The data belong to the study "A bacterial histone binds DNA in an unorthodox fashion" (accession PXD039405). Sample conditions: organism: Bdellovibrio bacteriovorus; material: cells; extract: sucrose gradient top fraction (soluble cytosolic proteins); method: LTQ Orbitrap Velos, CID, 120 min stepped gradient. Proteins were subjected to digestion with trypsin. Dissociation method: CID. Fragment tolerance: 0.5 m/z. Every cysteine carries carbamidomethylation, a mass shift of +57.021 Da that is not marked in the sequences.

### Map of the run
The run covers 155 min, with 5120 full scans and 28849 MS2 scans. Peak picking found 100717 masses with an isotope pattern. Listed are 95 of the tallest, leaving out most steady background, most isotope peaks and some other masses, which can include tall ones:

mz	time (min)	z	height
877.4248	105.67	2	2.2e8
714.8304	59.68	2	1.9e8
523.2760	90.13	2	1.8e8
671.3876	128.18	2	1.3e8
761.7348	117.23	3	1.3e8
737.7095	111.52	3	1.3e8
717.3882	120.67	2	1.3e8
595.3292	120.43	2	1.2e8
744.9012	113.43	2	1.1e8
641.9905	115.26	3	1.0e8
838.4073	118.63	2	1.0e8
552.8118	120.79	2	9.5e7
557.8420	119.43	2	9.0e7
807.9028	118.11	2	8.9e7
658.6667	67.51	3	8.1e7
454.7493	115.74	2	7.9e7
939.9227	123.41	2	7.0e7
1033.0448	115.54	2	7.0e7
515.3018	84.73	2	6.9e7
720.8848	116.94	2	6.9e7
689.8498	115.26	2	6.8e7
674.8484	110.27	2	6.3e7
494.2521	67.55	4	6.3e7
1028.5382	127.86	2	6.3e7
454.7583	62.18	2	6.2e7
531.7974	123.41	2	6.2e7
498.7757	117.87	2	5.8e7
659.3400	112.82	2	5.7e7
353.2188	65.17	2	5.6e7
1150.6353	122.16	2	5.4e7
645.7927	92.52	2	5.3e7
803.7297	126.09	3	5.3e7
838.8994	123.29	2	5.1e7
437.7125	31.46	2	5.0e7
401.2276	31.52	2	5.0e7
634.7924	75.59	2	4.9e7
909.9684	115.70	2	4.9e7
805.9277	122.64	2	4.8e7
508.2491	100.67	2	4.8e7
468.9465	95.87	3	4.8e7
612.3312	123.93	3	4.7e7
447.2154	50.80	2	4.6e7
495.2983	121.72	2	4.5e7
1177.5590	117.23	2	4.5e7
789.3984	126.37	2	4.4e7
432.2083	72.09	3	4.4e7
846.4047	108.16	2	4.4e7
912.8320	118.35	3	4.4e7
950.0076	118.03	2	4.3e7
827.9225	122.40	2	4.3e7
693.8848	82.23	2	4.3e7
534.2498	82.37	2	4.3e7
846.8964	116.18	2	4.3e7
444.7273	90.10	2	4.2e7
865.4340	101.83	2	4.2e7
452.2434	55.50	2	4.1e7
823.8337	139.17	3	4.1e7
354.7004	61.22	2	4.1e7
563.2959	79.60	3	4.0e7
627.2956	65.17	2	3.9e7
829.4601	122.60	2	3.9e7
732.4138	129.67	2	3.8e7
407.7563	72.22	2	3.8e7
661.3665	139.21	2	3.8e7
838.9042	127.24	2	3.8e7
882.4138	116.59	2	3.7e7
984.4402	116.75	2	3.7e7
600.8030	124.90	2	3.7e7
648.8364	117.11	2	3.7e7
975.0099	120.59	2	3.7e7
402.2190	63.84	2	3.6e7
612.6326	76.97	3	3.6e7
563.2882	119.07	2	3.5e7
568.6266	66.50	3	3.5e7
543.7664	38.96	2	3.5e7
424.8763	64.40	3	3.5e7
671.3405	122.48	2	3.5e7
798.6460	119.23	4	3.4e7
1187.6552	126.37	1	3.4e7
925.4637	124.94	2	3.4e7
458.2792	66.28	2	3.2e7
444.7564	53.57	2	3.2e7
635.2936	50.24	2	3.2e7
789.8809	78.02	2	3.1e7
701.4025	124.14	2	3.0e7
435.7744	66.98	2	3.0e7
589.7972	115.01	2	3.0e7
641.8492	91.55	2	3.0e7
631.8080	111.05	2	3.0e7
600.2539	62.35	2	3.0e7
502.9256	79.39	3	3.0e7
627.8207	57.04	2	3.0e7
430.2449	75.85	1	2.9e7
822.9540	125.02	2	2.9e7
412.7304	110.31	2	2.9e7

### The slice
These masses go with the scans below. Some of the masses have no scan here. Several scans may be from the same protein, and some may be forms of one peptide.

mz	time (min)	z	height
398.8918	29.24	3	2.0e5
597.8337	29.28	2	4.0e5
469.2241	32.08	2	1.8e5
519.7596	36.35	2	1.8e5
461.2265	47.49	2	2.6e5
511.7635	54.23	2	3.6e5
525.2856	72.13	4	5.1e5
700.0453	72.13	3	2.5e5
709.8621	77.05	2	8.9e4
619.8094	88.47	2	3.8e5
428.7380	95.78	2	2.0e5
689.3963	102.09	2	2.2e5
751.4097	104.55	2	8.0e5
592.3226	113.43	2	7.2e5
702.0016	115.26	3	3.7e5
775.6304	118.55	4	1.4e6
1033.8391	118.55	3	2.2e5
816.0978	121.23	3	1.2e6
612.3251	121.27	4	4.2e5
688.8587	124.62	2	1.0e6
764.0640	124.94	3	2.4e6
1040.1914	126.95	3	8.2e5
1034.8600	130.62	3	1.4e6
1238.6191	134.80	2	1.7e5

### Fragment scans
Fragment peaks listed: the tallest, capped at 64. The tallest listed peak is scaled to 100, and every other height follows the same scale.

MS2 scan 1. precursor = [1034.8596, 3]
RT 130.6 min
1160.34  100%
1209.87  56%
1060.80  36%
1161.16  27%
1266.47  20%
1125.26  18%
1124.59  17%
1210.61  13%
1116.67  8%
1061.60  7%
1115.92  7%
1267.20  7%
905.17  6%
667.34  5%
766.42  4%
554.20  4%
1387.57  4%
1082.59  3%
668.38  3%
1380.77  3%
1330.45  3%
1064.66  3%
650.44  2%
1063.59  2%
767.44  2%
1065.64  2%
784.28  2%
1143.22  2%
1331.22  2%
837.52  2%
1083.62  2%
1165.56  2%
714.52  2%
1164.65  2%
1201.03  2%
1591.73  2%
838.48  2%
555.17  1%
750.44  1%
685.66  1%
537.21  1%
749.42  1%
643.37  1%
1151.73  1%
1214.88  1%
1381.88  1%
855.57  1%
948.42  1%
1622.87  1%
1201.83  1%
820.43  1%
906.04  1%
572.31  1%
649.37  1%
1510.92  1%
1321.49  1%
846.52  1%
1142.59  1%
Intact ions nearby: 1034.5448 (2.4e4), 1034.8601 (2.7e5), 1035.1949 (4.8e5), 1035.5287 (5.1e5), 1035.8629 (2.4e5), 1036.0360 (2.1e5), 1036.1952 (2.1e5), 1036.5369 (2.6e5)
Ranked matches: {"ETVNQLVAQVPDSVIESETFAMAGRPWK": "almost certain"}
Fragment ions:
m/z 554.20: b5-H2O
m/z 555.17: b5-H2O isotope
m/z 667.34: b6-H2O
m/z 766.42: b7-H2O
m/z 784.28: b7
m/z 905.17: y16^2+
m/z 1060.80: y19^2+
m/z 1063.59: y9
m/z 1064.66: b10-H2O
m/z 1082.59: b10
m/z 1083.62: b10 isotope
m/z 1124.59: y20^2+
m/z 1160.34: y21^2+
m/z 1209.87: y22^2+
m/z 1266.47: y23^2+
m/z 1330.45: y24^2+
m/z 1380.77: y12
m/z 1381.88: y12 isotope
m/z 1387.57: y25^2+

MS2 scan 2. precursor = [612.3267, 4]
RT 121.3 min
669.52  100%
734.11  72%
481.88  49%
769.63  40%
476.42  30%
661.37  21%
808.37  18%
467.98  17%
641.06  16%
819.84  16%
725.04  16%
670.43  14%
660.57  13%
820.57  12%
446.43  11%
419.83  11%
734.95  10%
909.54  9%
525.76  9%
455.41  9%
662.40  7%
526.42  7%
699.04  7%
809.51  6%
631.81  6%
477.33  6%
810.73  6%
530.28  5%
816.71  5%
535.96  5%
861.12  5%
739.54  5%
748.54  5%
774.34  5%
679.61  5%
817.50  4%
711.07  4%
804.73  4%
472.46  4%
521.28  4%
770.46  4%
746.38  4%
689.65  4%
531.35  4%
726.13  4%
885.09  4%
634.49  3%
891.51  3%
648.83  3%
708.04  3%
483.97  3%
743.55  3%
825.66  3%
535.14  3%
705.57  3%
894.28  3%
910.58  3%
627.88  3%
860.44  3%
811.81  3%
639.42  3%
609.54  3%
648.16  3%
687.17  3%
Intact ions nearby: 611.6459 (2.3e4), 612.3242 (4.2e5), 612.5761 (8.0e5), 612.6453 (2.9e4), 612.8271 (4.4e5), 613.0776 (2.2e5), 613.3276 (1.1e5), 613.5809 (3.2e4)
Ranked matches: {"RIYDIFTAEGETVLNDHIALR": "almost certain"}
Fragment ions:
m/z 419.83: y7^2+
m/z 455.41: b7^2+ or y4-NH3
m/z 472.46: y4
m/z 476.42: y8^2+
m/z 525.76: y9^2+
m/z 641.06: y11^2+
m/z 660.57: y12-H2O^2+
m/z 661.37: b5
m/z 662.40: b5 isotope
m/z 669.52: y12^2+
m/z 725.04: y13-H2O^2+
m/z 734.11: y13^2+
m/z 769.63: y14^2+
m/z 808.37: b6
m/z 809.51: b6 isotope
m/z 819.84: y15^2+
m/z 909.54: b7
m/z 910.58: b7 isotope

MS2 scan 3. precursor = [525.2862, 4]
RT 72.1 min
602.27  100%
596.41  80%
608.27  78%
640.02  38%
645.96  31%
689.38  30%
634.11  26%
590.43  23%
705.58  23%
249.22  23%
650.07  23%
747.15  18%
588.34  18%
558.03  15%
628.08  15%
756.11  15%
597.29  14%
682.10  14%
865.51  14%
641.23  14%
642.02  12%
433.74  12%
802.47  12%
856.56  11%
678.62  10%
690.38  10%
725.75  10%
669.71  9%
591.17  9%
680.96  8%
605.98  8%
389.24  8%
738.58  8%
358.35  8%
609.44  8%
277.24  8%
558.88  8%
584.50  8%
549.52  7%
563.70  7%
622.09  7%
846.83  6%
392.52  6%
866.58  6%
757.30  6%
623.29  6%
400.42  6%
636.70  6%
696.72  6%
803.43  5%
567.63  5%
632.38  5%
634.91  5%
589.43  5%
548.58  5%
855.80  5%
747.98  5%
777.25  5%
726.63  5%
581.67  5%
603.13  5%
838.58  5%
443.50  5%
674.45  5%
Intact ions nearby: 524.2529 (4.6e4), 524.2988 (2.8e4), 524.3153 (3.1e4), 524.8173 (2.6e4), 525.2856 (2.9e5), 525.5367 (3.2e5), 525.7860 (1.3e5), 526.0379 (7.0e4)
Ranked matches: {"YIDHTLLKPEAQTAQIEK": "almost certain"}
Fragment ions:
m/z 249.22: a2
m/z 277.24: b2
m/z 389.24: y3
m/z 558.03: y10^2+
m/z 588.34: y5
m/z 589.43: y5 isotope
m/z 605.98: b10^2+
m/z 608.27: y16^3+
m/z 622.09: y11^2+
m/z 645.96: y17^3+
m/z 678.62: y12^2+
m/z 689.38: y6
m/z 690.38: y6 isotope
m/z 705.58: b12^2+
m/z 756.11: b13^2+
m/z 856.56: b7

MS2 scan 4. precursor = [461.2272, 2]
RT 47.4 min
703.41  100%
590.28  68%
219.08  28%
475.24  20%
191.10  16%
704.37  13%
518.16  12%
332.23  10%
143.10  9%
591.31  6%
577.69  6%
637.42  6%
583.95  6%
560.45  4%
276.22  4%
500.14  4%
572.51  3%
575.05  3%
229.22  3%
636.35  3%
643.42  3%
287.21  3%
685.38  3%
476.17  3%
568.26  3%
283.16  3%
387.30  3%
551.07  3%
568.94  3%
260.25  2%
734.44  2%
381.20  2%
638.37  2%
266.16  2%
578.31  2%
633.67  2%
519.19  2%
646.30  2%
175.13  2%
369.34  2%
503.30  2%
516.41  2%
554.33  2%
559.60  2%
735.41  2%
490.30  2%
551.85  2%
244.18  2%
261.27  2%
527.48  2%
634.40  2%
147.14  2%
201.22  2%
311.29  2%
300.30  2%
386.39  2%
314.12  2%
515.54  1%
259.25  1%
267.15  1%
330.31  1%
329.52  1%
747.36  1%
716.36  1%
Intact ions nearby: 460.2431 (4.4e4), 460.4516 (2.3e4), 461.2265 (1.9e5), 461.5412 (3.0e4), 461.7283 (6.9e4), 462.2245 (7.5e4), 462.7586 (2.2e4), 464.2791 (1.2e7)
Ranked matches: {"SMIDAGATR": "highly likely"}
Fragment ions:
m/z 175.13: y1
m/z 191.10: a2
m/z 219.08: b2
m/z 276.22: y2
m/z 332.23: b3
m/z 475.24: y5
m/z 476.17: y5 isotope
m/z 500.14: b5-H2O
m/z 518.16: b5
m/z 519.19: b5 isotope
m/z 590.28: y6
m/z 591.31: y6 isotope
m/z 646.30: b7
m/z 685.38: y7-H2O
m/z 703.41: y7
m/z 704.37: y7 isotope

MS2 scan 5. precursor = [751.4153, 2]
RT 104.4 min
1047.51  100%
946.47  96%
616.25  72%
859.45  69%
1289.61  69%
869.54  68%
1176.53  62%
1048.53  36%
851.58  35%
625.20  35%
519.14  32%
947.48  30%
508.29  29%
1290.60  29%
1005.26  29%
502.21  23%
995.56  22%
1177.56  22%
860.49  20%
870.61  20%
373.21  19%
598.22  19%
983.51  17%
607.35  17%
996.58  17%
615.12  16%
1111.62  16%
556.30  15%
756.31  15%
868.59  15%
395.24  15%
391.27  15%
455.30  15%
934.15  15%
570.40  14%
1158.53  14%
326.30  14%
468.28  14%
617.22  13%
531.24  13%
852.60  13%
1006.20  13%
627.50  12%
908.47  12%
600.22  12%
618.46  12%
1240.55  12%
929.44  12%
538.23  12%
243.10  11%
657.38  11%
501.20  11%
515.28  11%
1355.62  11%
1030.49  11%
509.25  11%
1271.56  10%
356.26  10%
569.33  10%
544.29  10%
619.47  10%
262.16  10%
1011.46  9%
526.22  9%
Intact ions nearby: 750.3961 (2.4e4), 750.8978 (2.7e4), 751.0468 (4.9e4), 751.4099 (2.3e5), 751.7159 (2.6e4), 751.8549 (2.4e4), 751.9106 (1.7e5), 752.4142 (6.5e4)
Ranked matches: {"VIIETSLLNQEDK": "almost certain"}
Fragment ions:
m/z 262.16: y2
m/z 326.30: b3
m/z 391.27: y3
m/z 455.30: b4
m/z 501.20: y4-H2O
m/z 502.21: y4-NH3
m/z 519.14: y4
m/z 538.23: b5-H2O
m/z 556.30: b5
m/z 616.25: y5-NH3
m/z 617.22: y5-NH3 isotope
m/z 756.31: b7
m/z 851.58: b8-H2O
m/z 852.60: b8-H2O isotope
m/z 859.45: y7
m/z 860.49: y7 isotope
m/z 869.54: b8
m/z 870.61: b8 isotope
m/z 929.44: y8-NH3
m/z 946.47: y8
m/z 947.48: y8 isotope
m/z 983.51: b9
m/z 1030.49: y9-NH3
m/z 1047.51: y9
m/z 1048.53: y9 isotope
m/z 1111.62: b10
m/z 1158.53: y10-H2O
m/z 1176.53: y10
m/z 1177.56: y10 isotope
m/z 1240.55: b11
m/z 1289.61: y11
m/z 1290.60: y11 isotope
m/z 1355.62: b12

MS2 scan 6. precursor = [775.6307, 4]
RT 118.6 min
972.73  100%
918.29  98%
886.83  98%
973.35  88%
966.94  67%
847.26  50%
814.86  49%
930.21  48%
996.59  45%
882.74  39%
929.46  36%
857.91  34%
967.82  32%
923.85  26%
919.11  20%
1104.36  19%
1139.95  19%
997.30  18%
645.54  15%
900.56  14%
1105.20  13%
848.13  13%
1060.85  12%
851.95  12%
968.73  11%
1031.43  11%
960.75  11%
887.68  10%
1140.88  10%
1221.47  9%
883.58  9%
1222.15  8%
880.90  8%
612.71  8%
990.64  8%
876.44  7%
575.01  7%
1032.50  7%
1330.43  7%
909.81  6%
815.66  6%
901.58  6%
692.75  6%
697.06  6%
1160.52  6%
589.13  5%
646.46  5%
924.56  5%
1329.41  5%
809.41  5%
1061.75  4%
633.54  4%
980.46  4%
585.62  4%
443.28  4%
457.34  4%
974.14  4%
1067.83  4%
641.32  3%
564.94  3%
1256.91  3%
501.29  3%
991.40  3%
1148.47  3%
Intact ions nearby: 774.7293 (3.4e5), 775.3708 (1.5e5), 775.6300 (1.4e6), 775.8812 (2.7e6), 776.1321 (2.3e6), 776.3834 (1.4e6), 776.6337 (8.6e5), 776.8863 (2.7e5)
Ranked matches: {"LAEESEYASWVAAYGFRPNHFTVNVNK": "almost certain"}
Fragment ions:
m/z 443.28: b4
m/z 457.34: y4-NH3
m/z 612.71: y16^3+
m/z 641.32: b6-H2O
m/z 645.54: y17^3+
m/z 814.86: b15^2+ or y21^3+
m/z 847.26: y14^2+
m/z 857.91: y22^3+
m/z 882.74: y15^2+
m/z 886.83: y23^3+
m/z 918.29: y16^2+
m/z 929.46: y24^3+
m/z 972.73: y25^3+
m/z 980.46: b9
m/z 996.59: y26^3+
m/z 1060.85: y18^2+
m/z 1104.36: y19^2+
m/z 1139.95: b20^2+ or y20^2+
m/z 1148.47: b10-H2O
m/z 1221.47: y21^2+
m/z 1329.41: y23^2+

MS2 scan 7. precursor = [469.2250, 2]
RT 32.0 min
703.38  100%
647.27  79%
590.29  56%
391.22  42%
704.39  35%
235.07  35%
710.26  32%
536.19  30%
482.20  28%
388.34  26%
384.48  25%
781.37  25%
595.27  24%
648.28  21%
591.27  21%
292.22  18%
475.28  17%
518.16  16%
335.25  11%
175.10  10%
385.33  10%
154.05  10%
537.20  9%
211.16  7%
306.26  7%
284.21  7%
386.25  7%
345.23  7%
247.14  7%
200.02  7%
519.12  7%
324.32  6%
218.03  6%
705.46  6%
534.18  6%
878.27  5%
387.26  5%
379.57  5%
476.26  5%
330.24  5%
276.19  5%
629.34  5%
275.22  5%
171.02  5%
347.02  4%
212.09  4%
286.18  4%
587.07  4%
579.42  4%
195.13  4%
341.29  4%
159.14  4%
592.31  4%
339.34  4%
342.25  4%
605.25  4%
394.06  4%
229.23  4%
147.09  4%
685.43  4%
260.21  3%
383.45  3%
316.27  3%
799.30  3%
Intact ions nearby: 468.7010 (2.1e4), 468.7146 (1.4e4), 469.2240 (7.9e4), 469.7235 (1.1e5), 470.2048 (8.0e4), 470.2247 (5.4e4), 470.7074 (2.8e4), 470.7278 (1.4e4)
Against scan 4, the neutral mass is about 16.00 Da heavier. Recurring here: that scan's y1, y2, y5, y6 and y7. Moved by the same mass: that scan's b2 to 235.07, b5 to 534.18.
Ranked matches: {"SM(ox)IDAGATR": "almost certain"}
Fragment ions:
m/z 175.10: y1
m/z 235.07: b2
m/z 276.19: y2
m/z 475.28: y5
m/z 476.26: y5 isotope
m/z 534.18: b5
m/z 590.29: y6
m/z 591.27: b6
m/z 592.31: b6 isotope
m/z 685.43: y7-H2O
m/z 703.38: y7
m/z 704.39: y7 isotope

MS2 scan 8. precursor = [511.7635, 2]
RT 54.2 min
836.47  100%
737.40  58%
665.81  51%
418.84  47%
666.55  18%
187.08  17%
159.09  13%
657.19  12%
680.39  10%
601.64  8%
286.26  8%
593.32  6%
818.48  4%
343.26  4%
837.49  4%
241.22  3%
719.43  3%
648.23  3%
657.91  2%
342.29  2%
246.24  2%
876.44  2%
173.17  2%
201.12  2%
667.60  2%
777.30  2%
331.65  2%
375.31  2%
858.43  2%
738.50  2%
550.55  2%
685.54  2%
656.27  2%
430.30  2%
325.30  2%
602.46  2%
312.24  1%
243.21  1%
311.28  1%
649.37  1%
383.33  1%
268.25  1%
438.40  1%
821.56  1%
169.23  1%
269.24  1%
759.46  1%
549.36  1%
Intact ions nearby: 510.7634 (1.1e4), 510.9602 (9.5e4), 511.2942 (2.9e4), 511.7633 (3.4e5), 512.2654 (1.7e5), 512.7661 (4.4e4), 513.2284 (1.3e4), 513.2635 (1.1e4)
Ranked matches: {"SVVGSSMEVK": "almost certain"}
Fragment ions:
m/z 159.09: a2
m/z 187.08: b2
m/z 246.24: y2
m/z 286.26: b3
m/z 343.26: b4
m/z 375.31: y3
m/z 418.84: y8^2+
m/z 430.30: b5
m/z 593.32: y5
m/z 648.23: b7
m/z 649.37: b7 isotope
m/z 680.39: y6
m/z 719.43: y7-H2O
m/z 737.40: y7
m/z 738.50: y7 isotope
m/z 777.30: b8
m/z 818.48: y8-H2O
m/z 836.47: y8
m/z 837.49: y8 isotope
m/z 876.44: b9

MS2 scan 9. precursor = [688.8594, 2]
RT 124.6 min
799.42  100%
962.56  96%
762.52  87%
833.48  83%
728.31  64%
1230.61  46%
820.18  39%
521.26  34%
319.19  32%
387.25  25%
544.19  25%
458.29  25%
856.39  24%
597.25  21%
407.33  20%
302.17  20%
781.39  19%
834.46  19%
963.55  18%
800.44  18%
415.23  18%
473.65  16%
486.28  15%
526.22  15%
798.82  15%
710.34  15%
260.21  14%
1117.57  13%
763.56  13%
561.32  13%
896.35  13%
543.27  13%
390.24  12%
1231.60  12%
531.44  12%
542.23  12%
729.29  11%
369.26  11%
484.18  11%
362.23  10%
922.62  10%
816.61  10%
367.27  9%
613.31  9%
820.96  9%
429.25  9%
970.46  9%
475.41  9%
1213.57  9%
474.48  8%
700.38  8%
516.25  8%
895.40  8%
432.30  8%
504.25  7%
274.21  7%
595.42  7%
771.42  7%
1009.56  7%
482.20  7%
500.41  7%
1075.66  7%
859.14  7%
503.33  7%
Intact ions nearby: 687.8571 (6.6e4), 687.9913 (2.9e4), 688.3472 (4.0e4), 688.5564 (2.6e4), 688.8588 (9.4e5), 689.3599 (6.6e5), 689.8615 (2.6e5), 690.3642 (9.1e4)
Ranked matches: {"ADDIEALAGNFIK": "almost certain"}
Fragment ions:
m/z 260.21: y2
m/z 274.21: a3
m/z 302.17: b3
m/z 387.25: a4
m/z 390.24: y3-NH3
m/z 407.33: y3
m/z 415.23: b4
m/z 482.20: y9^2+
m/z 503.33: y4-H2O
m/z 504.25: y4-NH3
m/z 516.25: a5
m/z 521.26: y4
m/z 526.22: b5-H2O
m/z 544.19: b5
m/z 561.32: y5-NH3
m/z 597.25: b6-H2O
m/z 700.38: a7
m/z 710.34: b7-H2O
m/z 728.31: b7
m/z 729.29: b7 isotope
m/z 762.52: y7
m/z 763.56: y7 isotope
m/z 771.42: a8
m/z 781.39: b8-H2O
m/z 799.42: b8
m/z 800.44: b8 isotope
m/z 833.48: y8
m/z 834.46: y8 isotope
m/z 856.39: b9
m/z 962.56: y9
m/z 963.55: y9 isotope
m/z 970.46: b10
m/z 1075.66: y10
m/z 1117.57: b11
m/z 1213.57: b12-NH3
m/z 1230.61: b12
m/z 1231.60: b12 isotope

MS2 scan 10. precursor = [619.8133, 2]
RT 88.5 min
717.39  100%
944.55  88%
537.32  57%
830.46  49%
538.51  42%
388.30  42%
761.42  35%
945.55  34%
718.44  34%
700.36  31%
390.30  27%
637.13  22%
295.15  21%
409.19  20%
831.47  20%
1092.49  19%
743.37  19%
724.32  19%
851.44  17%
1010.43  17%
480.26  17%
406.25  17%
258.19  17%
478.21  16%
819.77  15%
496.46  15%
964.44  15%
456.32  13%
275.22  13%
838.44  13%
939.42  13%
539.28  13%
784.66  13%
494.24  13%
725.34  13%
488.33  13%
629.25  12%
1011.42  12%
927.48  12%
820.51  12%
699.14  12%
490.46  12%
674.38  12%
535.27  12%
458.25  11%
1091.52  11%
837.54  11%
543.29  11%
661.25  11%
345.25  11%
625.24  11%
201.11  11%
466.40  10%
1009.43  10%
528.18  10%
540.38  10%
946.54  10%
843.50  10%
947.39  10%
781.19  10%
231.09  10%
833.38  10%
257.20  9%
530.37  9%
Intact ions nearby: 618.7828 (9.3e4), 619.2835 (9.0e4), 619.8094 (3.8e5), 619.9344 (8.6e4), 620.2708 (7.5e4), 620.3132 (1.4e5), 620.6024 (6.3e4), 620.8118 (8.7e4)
Ranked matches: {"M(ox)M(ox)NLDTLLQK": "almost certain"}
Fragment ions:
m/z 257.20: y2-H2O
m/z 258.19: y2-NH3
m/z 275.22: y2
m/z 295.15: b2
m/z 388.30: y3
m/z 409.19: b3
m/z 494.24: a4
m/z 537.32: y9-H2O^2+
m/z 700.36: y6-NH3
m/z 717.39: y6
m/z 718.44: y6 isotope
m/z 830.46: y7
m/z 831.47: y7 isotope
m/z 833.38: b7-H2O
m/z 851.44: b7
m/z 927.48: y8-NH3
m/z 944.55: y8
m/z 945.55: y8 isotope
m/z 964.44: b8
m/z 1091.52: y9
m/z 1092.49: b9

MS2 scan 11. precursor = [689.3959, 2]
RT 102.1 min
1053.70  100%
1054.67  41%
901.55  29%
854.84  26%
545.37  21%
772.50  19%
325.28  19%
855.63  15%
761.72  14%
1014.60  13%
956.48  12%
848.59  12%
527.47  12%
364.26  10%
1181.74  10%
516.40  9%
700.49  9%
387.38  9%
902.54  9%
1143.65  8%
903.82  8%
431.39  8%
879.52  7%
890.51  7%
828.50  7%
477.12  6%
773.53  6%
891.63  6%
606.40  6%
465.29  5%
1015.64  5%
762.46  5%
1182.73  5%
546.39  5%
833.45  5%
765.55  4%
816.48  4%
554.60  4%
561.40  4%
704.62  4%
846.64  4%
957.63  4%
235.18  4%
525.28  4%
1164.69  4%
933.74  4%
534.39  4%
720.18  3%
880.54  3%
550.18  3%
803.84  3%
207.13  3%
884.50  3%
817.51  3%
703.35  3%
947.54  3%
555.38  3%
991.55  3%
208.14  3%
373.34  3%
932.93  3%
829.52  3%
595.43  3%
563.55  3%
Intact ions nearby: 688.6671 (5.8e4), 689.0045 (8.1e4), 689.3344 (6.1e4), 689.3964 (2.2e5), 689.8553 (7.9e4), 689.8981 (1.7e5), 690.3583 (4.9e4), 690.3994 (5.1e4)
Ranked matches: {"PVQPQQLAEIVR": "almost certain"}
Fragment ions:
m/z 325.28: b3
m/z 387.38: y3
m/z 516.40: y4
m/z 527.47: y9^2+
m/z 700.49: y6
m/z 828.50: y7
m/z 829.52: y7 isotope
m/z 956.48: y8
m/z 957.63: y8 isotope
m/z 991.55: b9
m/z 1053.70: y9
m/z 1054.67: y9 isotope
m/z 1164.69: y10-NH3
m/z 1181.74: y10
m/z 1182.73: y10 isotope

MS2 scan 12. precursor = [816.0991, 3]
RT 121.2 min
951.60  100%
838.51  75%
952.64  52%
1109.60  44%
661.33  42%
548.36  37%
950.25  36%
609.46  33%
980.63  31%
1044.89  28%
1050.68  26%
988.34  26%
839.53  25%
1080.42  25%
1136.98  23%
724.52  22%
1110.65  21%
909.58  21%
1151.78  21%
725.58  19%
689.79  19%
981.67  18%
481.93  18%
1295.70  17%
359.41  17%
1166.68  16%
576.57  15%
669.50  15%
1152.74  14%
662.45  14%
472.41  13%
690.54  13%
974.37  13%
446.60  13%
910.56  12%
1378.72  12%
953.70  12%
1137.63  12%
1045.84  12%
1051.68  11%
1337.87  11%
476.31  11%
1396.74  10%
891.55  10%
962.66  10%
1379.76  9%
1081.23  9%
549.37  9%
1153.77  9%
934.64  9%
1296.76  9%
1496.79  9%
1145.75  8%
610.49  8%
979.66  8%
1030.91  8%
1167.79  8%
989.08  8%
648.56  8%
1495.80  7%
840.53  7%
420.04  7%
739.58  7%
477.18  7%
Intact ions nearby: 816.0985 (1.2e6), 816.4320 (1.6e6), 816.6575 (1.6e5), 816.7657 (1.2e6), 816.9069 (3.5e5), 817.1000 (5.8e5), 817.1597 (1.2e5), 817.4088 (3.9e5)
The same neutral mass as scan 2, in a different charge state and at about the same time. Shared peaks include that scan's b5, b7, y4, y7^2+, y8^2+ and y12^2+.
Ranked matches: {"RIYDIFTAEGETVLNDHIALR": "almost certain"}
Fragment ions:
m/z 359.41: y3
m/z 420.04: y7^2+
m/z 472.41: y4
m/z 476.31: y8^2+
m/z 548.36: b4
m/z 549.37: b4 isotope
m/z 576.57: y10^2+
m/z 609.46: y5
m/z 610.49: y5 isotope
m/z 648.56: b11^2+
m/z 661.33: b5
m/z 662.45: b5 isotope
m/z 669.50: y12^2+
m/z 724.52: y6
m/z 739.58: b13-H2O^2+
m/z 838.51: y7
m/z 839.53: y7 isotope
m/z 891.55: b7-H2O
m/z 909.58: b7
m/z 910.56: b7 isotope
m/z 950.25: y17^2+
m/z 951.60: y8
m/z 952.64: y8 isotope
m/z 962.66: b8-H2O
m/z 980.63: b8
m/z 981.67: b8 isotope
m/z 988.34: b17^2+
m/z 1044.89: b18^2+
m/z 1050.68: y9
m/z 1051.68: y9 isotope
m/z 1109.60: b9
m/z 1110.65: b9 isotope
m/z 1145.75: y20^2+
m/z 1151.78: y10
m/z 1152.74: y10 isotope
m/z 1166.68: b10
m/z 1167.79: b10 isotope
m/z 1295.70: b11
m/z 1296.76: b11 isotope
m/z 1337.87: y12
m/z 1378.72: b12-H2O
m/z 1379.76: b12-H2O isotope
m/z 1396.74: b12
m/z 1495.80: b13

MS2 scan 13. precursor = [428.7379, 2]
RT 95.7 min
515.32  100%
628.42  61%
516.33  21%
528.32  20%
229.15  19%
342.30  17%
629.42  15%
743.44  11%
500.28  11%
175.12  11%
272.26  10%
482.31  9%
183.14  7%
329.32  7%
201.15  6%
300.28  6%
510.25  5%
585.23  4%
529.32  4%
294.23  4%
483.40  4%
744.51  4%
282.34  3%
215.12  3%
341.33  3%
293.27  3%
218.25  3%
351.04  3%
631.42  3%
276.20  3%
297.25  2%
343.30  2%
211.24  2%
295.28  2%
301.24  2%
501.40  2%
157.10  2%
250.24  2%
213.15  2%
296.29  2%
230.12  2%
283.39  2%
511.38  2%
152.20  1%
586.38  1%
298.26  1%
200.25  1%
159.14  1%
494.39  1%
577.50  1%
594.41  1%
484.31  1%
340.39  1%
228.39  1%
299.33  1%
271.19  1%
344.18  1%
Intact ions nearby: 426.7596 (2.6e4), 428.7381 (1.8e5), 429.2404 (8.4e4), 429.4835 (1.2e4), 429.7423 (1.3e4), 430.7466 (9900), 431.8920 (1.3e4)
Ranked matches: {"LDIWGPR": "highly likely", "LDLWGPR": "less likely"}
Fragment ions (best match):
m/z 157.10: y1-H2O
m/z 175.12: y1
m/z 201.15: a2
m/z 211.24: b2-H2O
m/z 229.15: b2
m/z 272.26: y2
m/z 329.32: y3
m/z 342.30: b3
m/z 500.28: a4
m/z 510.25: b4-H2O
m/z 511.38: b4-H2O isotope
m/z 515.32: y4
m/z 516.33: y4 isotope
m/z 528.32: b4
m/z 529.32: b4 isotope
m/z 585.23: b5
m/z 586.38: b5 isotope
m/z 628.42: y5
m/z 629.42: y5 isotope
m/z 743.44: y6
m/z 744.51: y6 isotope

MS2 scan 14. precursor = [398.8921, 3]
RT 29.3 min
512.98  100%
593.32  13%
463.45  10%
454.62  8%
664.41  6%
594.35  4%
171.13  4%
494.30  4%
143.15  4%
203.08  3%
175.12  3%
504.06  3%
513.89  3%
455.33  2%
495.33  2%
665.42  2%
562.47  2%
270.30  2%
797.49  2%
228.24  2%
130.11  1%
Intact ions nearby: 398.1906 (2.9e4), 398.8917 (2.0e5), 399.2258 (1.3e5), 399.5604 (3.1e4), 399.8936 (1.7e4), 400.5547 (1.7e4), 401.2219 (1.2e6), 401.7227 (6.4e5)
Ranked matches: {"AVVQAANGHTVK": "highly likely"}
Fragment ions:
m/z 143.15: a2
m/z 171.13: b2
m/z 270.30: b3
m/z 454.62: y9-H2O^2+ or y9-NH3^2+
m/z 463.45: y9^2+
m/z 504.06: y10-H2O^2+
m/z 512.98: y10^2+
m/z 797.49: y8

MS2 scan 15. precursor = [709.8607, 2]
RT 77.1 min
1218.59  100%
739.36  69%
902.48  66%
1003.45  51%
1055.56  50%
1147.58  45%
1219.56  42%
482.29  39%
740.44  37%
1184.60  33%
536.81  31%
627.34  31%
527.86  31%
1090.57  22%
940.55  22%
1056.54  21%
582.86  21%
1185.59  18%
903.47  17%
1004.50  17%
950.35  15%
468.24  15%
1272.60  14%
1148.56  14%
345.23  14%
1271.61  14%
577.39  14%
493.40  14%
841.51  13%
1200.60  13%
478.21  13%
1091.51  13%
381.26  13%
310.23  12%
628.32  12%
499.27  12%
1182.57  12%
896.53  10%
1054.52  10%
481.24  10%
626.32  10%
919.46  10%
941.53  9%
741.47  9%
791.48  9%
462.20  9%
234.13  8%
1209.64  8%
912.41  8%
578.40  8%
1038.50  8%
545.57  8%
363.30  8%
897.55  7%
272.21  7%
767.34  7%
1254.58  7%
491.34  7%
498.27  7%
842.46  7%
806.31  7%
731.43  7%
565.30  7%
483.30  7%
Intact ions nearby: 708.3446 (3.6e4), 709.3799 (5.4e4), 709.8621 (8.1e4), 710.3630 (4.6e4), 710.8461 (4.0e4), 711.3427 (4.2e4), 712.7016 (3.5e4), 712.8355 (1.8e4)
Ranked matches: {"TVAGSTYSGITAYK": "almost certain"}
Fragment ions:
m/z 272.21: b3
m/z 310.23: y2
m/z 363.30: y3-H2O
m/z 381.26: y3
m/z 482.29: y4
m/z 483.30: y4 isotope
m/z 493.40: y9-H2O^2+
m/z 499.27: b6-H2O
m/z 565.30: y11-H2O^2+
m/z 577.39: y5-H2O
m/z 739.36: y7
m/z 740.44: y7 isotope
m/z 767.34: b8
m/z 806.31: b9-H2O
m/z 902.48: y8
m/z 903.47: y8 isotope
m/z 919.46: b10-H2O
m/z 1003.45: y9
m/z 1004.50: y9 isotope
m/z 1038.50: b11
m/z 1090.57: y10
m/z 1147.58: y11
m/z 1148.56: y11 isotope
m/z 1200.60: y12-H2O
m/z 1218.59: y12
m/z 1219.56: y12 isotope
m/z 1254.58: b13-H2O
m/z 1272.60: b13

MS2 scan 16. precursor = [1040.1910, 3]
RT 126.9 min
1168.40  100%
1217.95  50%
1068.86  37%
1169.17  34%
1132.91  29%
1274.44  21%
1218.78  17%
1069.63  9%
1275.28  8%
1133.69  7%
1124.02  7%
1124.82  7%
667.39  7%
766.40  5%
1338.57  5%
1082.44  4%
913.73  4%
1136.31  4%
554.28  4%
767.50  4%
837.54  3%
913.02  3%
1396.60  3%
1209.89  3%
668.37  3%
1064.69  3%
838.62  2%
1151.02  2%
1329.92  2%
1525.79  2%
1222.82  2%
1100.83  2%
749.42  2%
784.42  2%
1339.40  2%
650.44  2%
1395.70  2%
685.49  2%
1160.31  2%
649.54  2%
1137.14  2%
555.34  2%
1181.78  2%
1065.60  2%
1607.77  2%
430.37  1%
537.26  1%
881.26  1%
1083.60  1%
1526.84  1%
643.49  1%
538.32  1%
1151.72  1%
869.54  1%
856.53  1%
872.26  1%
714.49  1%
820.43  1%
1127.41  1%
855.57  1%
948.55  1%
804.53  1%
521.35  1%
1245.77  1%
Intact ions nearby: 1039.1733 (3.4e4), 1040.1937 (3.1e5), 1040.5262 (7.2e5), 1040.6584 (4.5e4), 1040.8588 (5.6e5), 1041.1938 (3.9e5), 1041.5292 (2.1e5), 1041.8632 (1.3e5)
Relative to scan 1, the neutral mass is about 15.99 Da heavier. Recurring here: scan 1's b10. Shifted by that mass, divided by the ion's charge: scan 1's y12 to 1396.60, y16^2+ to 913.02, y19^2+ to 1068.86, y20^2+ to 1132.91, y21^2+ to 1168.40.
Ranked matches: {"ETVNQLVAQVPDSVIESETFAM(ox)AGRPWK": "almost certain"}
Fragment ions:
m/z 554.28: b5-H2O
m/z 555.34: b5-H2O isotope
m/z 667.39: b6-H2O
m/z 766.40: b7-H2O
m/z 837.54: b8-H2O
m/z 913.02: y16^2+
m/z 1064.69: b10-H2O
m/z 1065.60: b10-H2O isotope
m/z 1068.86: y19^2+
m/z 1082.44: b10
m/z 1083.60: b10 isotope
m/z 1132.91: y20^2+
m/z 1168.40: y21^2+
m/z 1217.95: y22^2+
m/z 1274.44: y23^2+
m/z 1338.57: y24^2+
m/z 1396.60: y12
m/z 1525.79: y13
m/z 1526.84: y13 isotope

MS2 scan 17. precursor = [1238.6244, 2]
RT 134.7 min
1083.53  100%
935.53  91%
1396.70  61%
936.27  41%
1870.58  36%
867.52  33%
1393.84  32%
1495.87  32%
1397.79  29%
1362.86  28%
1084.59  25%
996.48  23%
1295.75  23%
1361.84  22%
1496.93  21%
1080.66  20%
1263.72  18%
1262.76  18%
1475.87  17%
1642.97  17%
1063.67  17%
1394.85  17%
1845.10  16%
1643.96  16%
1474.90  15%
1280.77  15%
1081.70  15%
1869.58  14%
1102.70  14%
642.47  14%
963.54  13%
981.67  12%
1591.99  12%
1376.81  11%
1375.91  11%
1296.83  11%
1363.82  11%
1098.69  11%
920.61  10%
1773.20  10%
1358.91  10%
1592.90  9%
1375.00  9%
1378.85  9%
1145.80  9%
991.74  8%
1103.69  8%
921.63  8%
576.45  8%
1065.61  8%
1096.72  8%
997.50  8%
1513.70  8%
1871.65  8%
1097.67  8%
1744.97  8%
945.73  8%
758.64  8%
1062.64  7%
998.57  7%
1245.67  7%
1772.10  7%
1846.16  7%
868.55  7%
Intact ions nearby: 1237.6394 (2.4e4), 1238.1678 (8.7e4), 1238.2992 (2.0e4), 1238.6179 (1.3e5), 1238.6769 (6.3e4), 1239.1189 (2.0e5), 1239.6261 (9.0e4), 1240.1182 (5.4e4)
Ranked matches: {"NLYQLTTFVTVISEGSM(ox)TAAADK": "highly likely"}
Fragment ions:
m/z 576.45: y6
m/z 867.52: y9
m/z 868.55: y9 isotope
m/z 963.54: b8-H2O
m/z 981.67: b8
m/z 996.48: y10
m/z 997.50: y10 isotope
m/z 1062.64: b9-H2O
m/z 1063.67: b9-NH3
m/z 1065.61: y11-H2O
m/z 1080.66: b9
m/z 1081.70: b9 isotope
m/z 1083.53: y11
m/z 1084.59: y11 isotope
m/z 1262.76: b11-H2O
m/z 1263.72: b11-NH3
m/z 1280.77: b11
m/z 1295.75: y13
m/z 1296.83: y13 isotope
m/z 1375.91: b12-H2O
m/z 1376.81: b12-NH3
m/z 1378.85: y14-H2O
m/z 1393.84: b12
m/z 1394.85: b12 isotope
m/z 1396.70: y14
m/z 1397.79: y14 isotope
m/z 1495.87: y15
m/z 1496.93: y15 isotope
m/z 1591.99: b14-H2O
m/z 1642.97: y16
m/z 1643.96: y16 isotope
m/z 1845.10: y18
m/z 1846.16: y18 isotope

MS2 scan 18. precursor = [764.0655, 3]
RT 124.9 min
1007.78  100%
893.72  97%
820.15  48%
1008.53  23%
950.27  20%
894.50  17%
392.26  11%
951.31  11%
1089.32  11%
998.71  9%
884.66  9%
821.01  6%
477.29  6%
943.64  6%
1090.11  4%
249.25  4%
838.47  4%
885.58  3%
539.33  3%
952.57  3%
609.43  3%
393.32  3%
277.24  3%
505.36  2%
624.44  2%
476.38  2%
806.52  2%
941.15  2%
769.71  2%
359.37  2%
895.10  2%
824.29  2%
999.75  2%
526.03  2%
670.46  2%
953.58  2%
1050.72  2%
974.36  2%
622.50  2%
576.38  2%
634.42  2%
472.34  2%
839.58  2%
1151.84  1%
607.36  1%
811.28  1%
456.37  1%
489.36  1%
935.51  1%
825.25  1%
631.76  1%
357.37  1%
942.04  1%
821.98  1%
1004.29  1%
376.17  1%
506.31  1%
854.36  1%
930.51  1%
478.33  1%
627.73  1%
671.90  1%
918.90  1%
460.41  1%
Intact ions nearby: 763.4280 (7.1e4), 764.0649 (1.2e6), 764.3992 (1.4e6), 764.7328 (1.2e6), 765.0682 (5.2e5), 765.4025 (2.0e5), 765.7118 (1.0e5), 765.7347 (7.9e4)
Compared with scan 12, the neutral mass is about 156.10 Da lighter. The peaks in common include that scan's y3, y5, y7, y8^2+ and y17^2+. Shifted by that mass: scan 12's b4 to 392.26 (b3 here), b5 to 505.36 (b4 here).
Ranked matches: {"IYDIFTAEGETVLNDHIALR": "almost certain"}
Fragment ions:
m/z 249.25: a2
m/z 277.24: b2
m/z 359.37: y3
m/z 392.26: b3
m/z 393.32: b3 isotope
m/z 476.38: y8^2+
m/z 505.36: b4
m/z 609.43: y5
m/z 624.44: a5
m/z 769.71: y14^2+
m/z 806.52: b7-H2O
m/z 820.15: y15^2+
m/z 838.47: y7
m/z 839.58: y7 isotope
m/z 884.66: y16-H2O^2+
m/z 893.72: y16^2+
m/z 941.15: y17-H2O^2+
m/z 950.27: y17^2+
m/z 998.71: y18-H2O^2+
m/z 1007.78: y18^2+
m/z 1089.32: y19^2+

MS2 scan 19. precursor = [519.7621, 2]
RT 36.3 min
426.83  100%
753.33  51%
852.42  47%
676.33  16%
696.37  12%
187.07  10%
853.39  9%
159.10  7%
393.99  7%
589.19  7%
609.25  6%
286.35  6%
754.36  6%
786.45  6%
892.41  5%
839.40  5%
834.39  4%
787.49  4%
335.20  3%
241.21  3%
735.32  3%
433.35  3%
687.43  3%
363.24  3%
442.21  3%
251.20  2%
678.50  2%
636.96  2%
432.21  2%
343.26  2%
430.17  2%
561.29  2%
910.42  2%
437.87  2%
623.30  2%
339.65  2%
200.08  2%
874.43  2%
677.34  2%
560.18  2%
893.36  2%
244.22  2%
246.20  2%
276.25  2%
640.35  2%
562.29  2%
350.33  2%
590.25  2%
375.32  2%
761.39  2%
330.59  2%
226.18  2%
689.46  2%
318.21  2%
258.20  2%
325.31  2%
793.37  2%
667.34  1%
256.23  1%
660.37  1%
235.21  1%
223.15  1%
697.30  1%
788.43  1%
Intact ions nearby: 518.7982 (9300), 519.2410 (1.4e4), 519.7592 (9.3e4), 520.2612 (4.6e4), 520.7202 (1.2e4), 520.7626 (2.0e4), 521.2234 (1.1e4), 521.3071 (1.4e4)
Compared with scan 8, the neutral mass is about 16.00 Da heavier. Recurring here: that scan's b2, b4 and b5. Shifted by that mass: that scan's b9 to 892.41, y5 to 609.25, y6 to 696.37, y7 to 753.33, y8 to 852.42.
Ranked matches: {"SVVGSSM(ox)EVK": "almost certain"}
Fragment ions:
m/z 159.10: a2
m/z 187.07: b2
m/z 343.26: b4
m/z 426.83: y8^2+
m/z 430.17: b5
m/z 609.25: y5
m/z 696.37: y6
m/z 697.30: y6 isotope
m/z 735.32: y7-H2O
m/z 753.33: y7
m/z 754.36: y7 isotope
m/z 834.39: y8-H2O
m/z 852.42: y8
m/z 853.39: y8 isotope
m/z 892.41: b9
m/z 893.36: b9 isotope

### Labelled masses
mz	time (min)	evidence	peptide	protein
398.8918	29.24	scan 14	AVVQAANGHTVK	deoC
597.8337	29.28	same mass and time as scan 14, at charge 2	AVVQAANGHTVK	deoC
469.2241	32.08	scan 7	SM(ox)IDAGATR	deoC
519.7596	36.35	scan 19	SVVGSSM(ox)EVK	deoC
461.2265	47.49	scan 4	SMIDAGATR	deoC
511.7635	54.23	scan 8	SVVGSSMEVK	deoC
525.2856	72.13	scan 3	YIDHTLLKPEAQTAQIEK	deoC
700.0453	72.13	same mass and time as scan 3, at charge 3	YIDHTLLKPEAQTAQIEK	deoC
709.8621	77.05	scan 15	TVAGSTYSGITAYK	Uncharacterized protein (Q6MQC4)
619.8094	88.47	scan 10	M(ox)M(ox)NLDTLLQK	2-oxoadipate dioxygenase/decarboxylase (Q6MKH3)
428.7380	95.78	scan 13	LDIWGPR	Uncharacterized protein (Q6MQC4)
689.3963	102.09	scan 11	PVQPQQLAEIVR	atoC
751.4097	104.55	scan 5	VIIETSLLNQEDK	deoC
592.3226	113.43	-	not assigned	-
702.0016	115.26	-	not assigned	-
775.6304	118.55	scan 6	LAEESEYASWVAAYGFRPNHFTVNVNK	2-oxoadipate dioxygenase/decarboxylase (Q6MKH3)
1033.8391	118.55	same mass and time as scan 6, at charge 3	LAEESEYASWVAAYGFRPNHFTVNVNK	2-oxoadipate dioxygenase/decarboxylase (Q6MKH3)
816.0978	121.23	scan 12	RIYDIFTAEGETVLNDHIALR	2-oxoadipate dioxygenase/decarboxylase (Q6MKH3)
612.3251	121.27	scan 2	RIYDIFTAEGETVLNDHIALR	2-oxoadipate dioxygenase/decarboxylase (Q6MKH3)
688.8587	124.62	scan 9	ADDIEALAGNFIK	atoC
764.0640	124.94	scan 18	IYDIFTAEGETVLNDHIALR	2-oxoadipate dioxygenase/decarboxylase (Q6MKH3)
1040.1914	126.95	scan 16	ETVNQLVAQVPDSVIESETFAM(ox)AGRPWK	2-oxoadipate dioxygenase/decarboxylase (Q6MKH3)
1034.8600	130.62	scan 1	ETVNQLVAQVPDSVIESETFAMAGRPWK	2-oxoadipate dioxygenase/decarboxylase (Q6MKH3)
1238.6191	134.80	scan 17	NLYQLTTFVTVISEGSM(ox)TAAADK	LysR family transcriptional regulator (A0A1Z3NAF6)

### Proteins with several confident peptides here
- Scans 1, 2, 6, 10, 12, 16 and 18: 5 peptides of 2-oxoadipate dioxygenase/decarboxylase (Bd2420, Q6MKH3). These scans cover residues 1-10, 24-44, 109-136 and 145-171 of its 267 residues.
- Scans 3, 4, 5, 7, 8, 14 and 19: 5 peptides of Deoxyribose-phosphate aldolase (deoC, Q6MGR8). These scans cover residues 6-23, 111-135, 171-180 and 193-201 of its 220 residues.
- Scans 9 and 11: 2 peptides of Acetoacetate metabolism regulatory protein atoC (atoC, Q6MMW8). These scans cover residues 110-121 and 323-335 of its 470 residues.
- Scans 13 and 15: 2 peptides of Uncharacterized protein (Bd0551, Q6MQC4). These scans cover residues 222-235 and 429-435 of its 646 residues.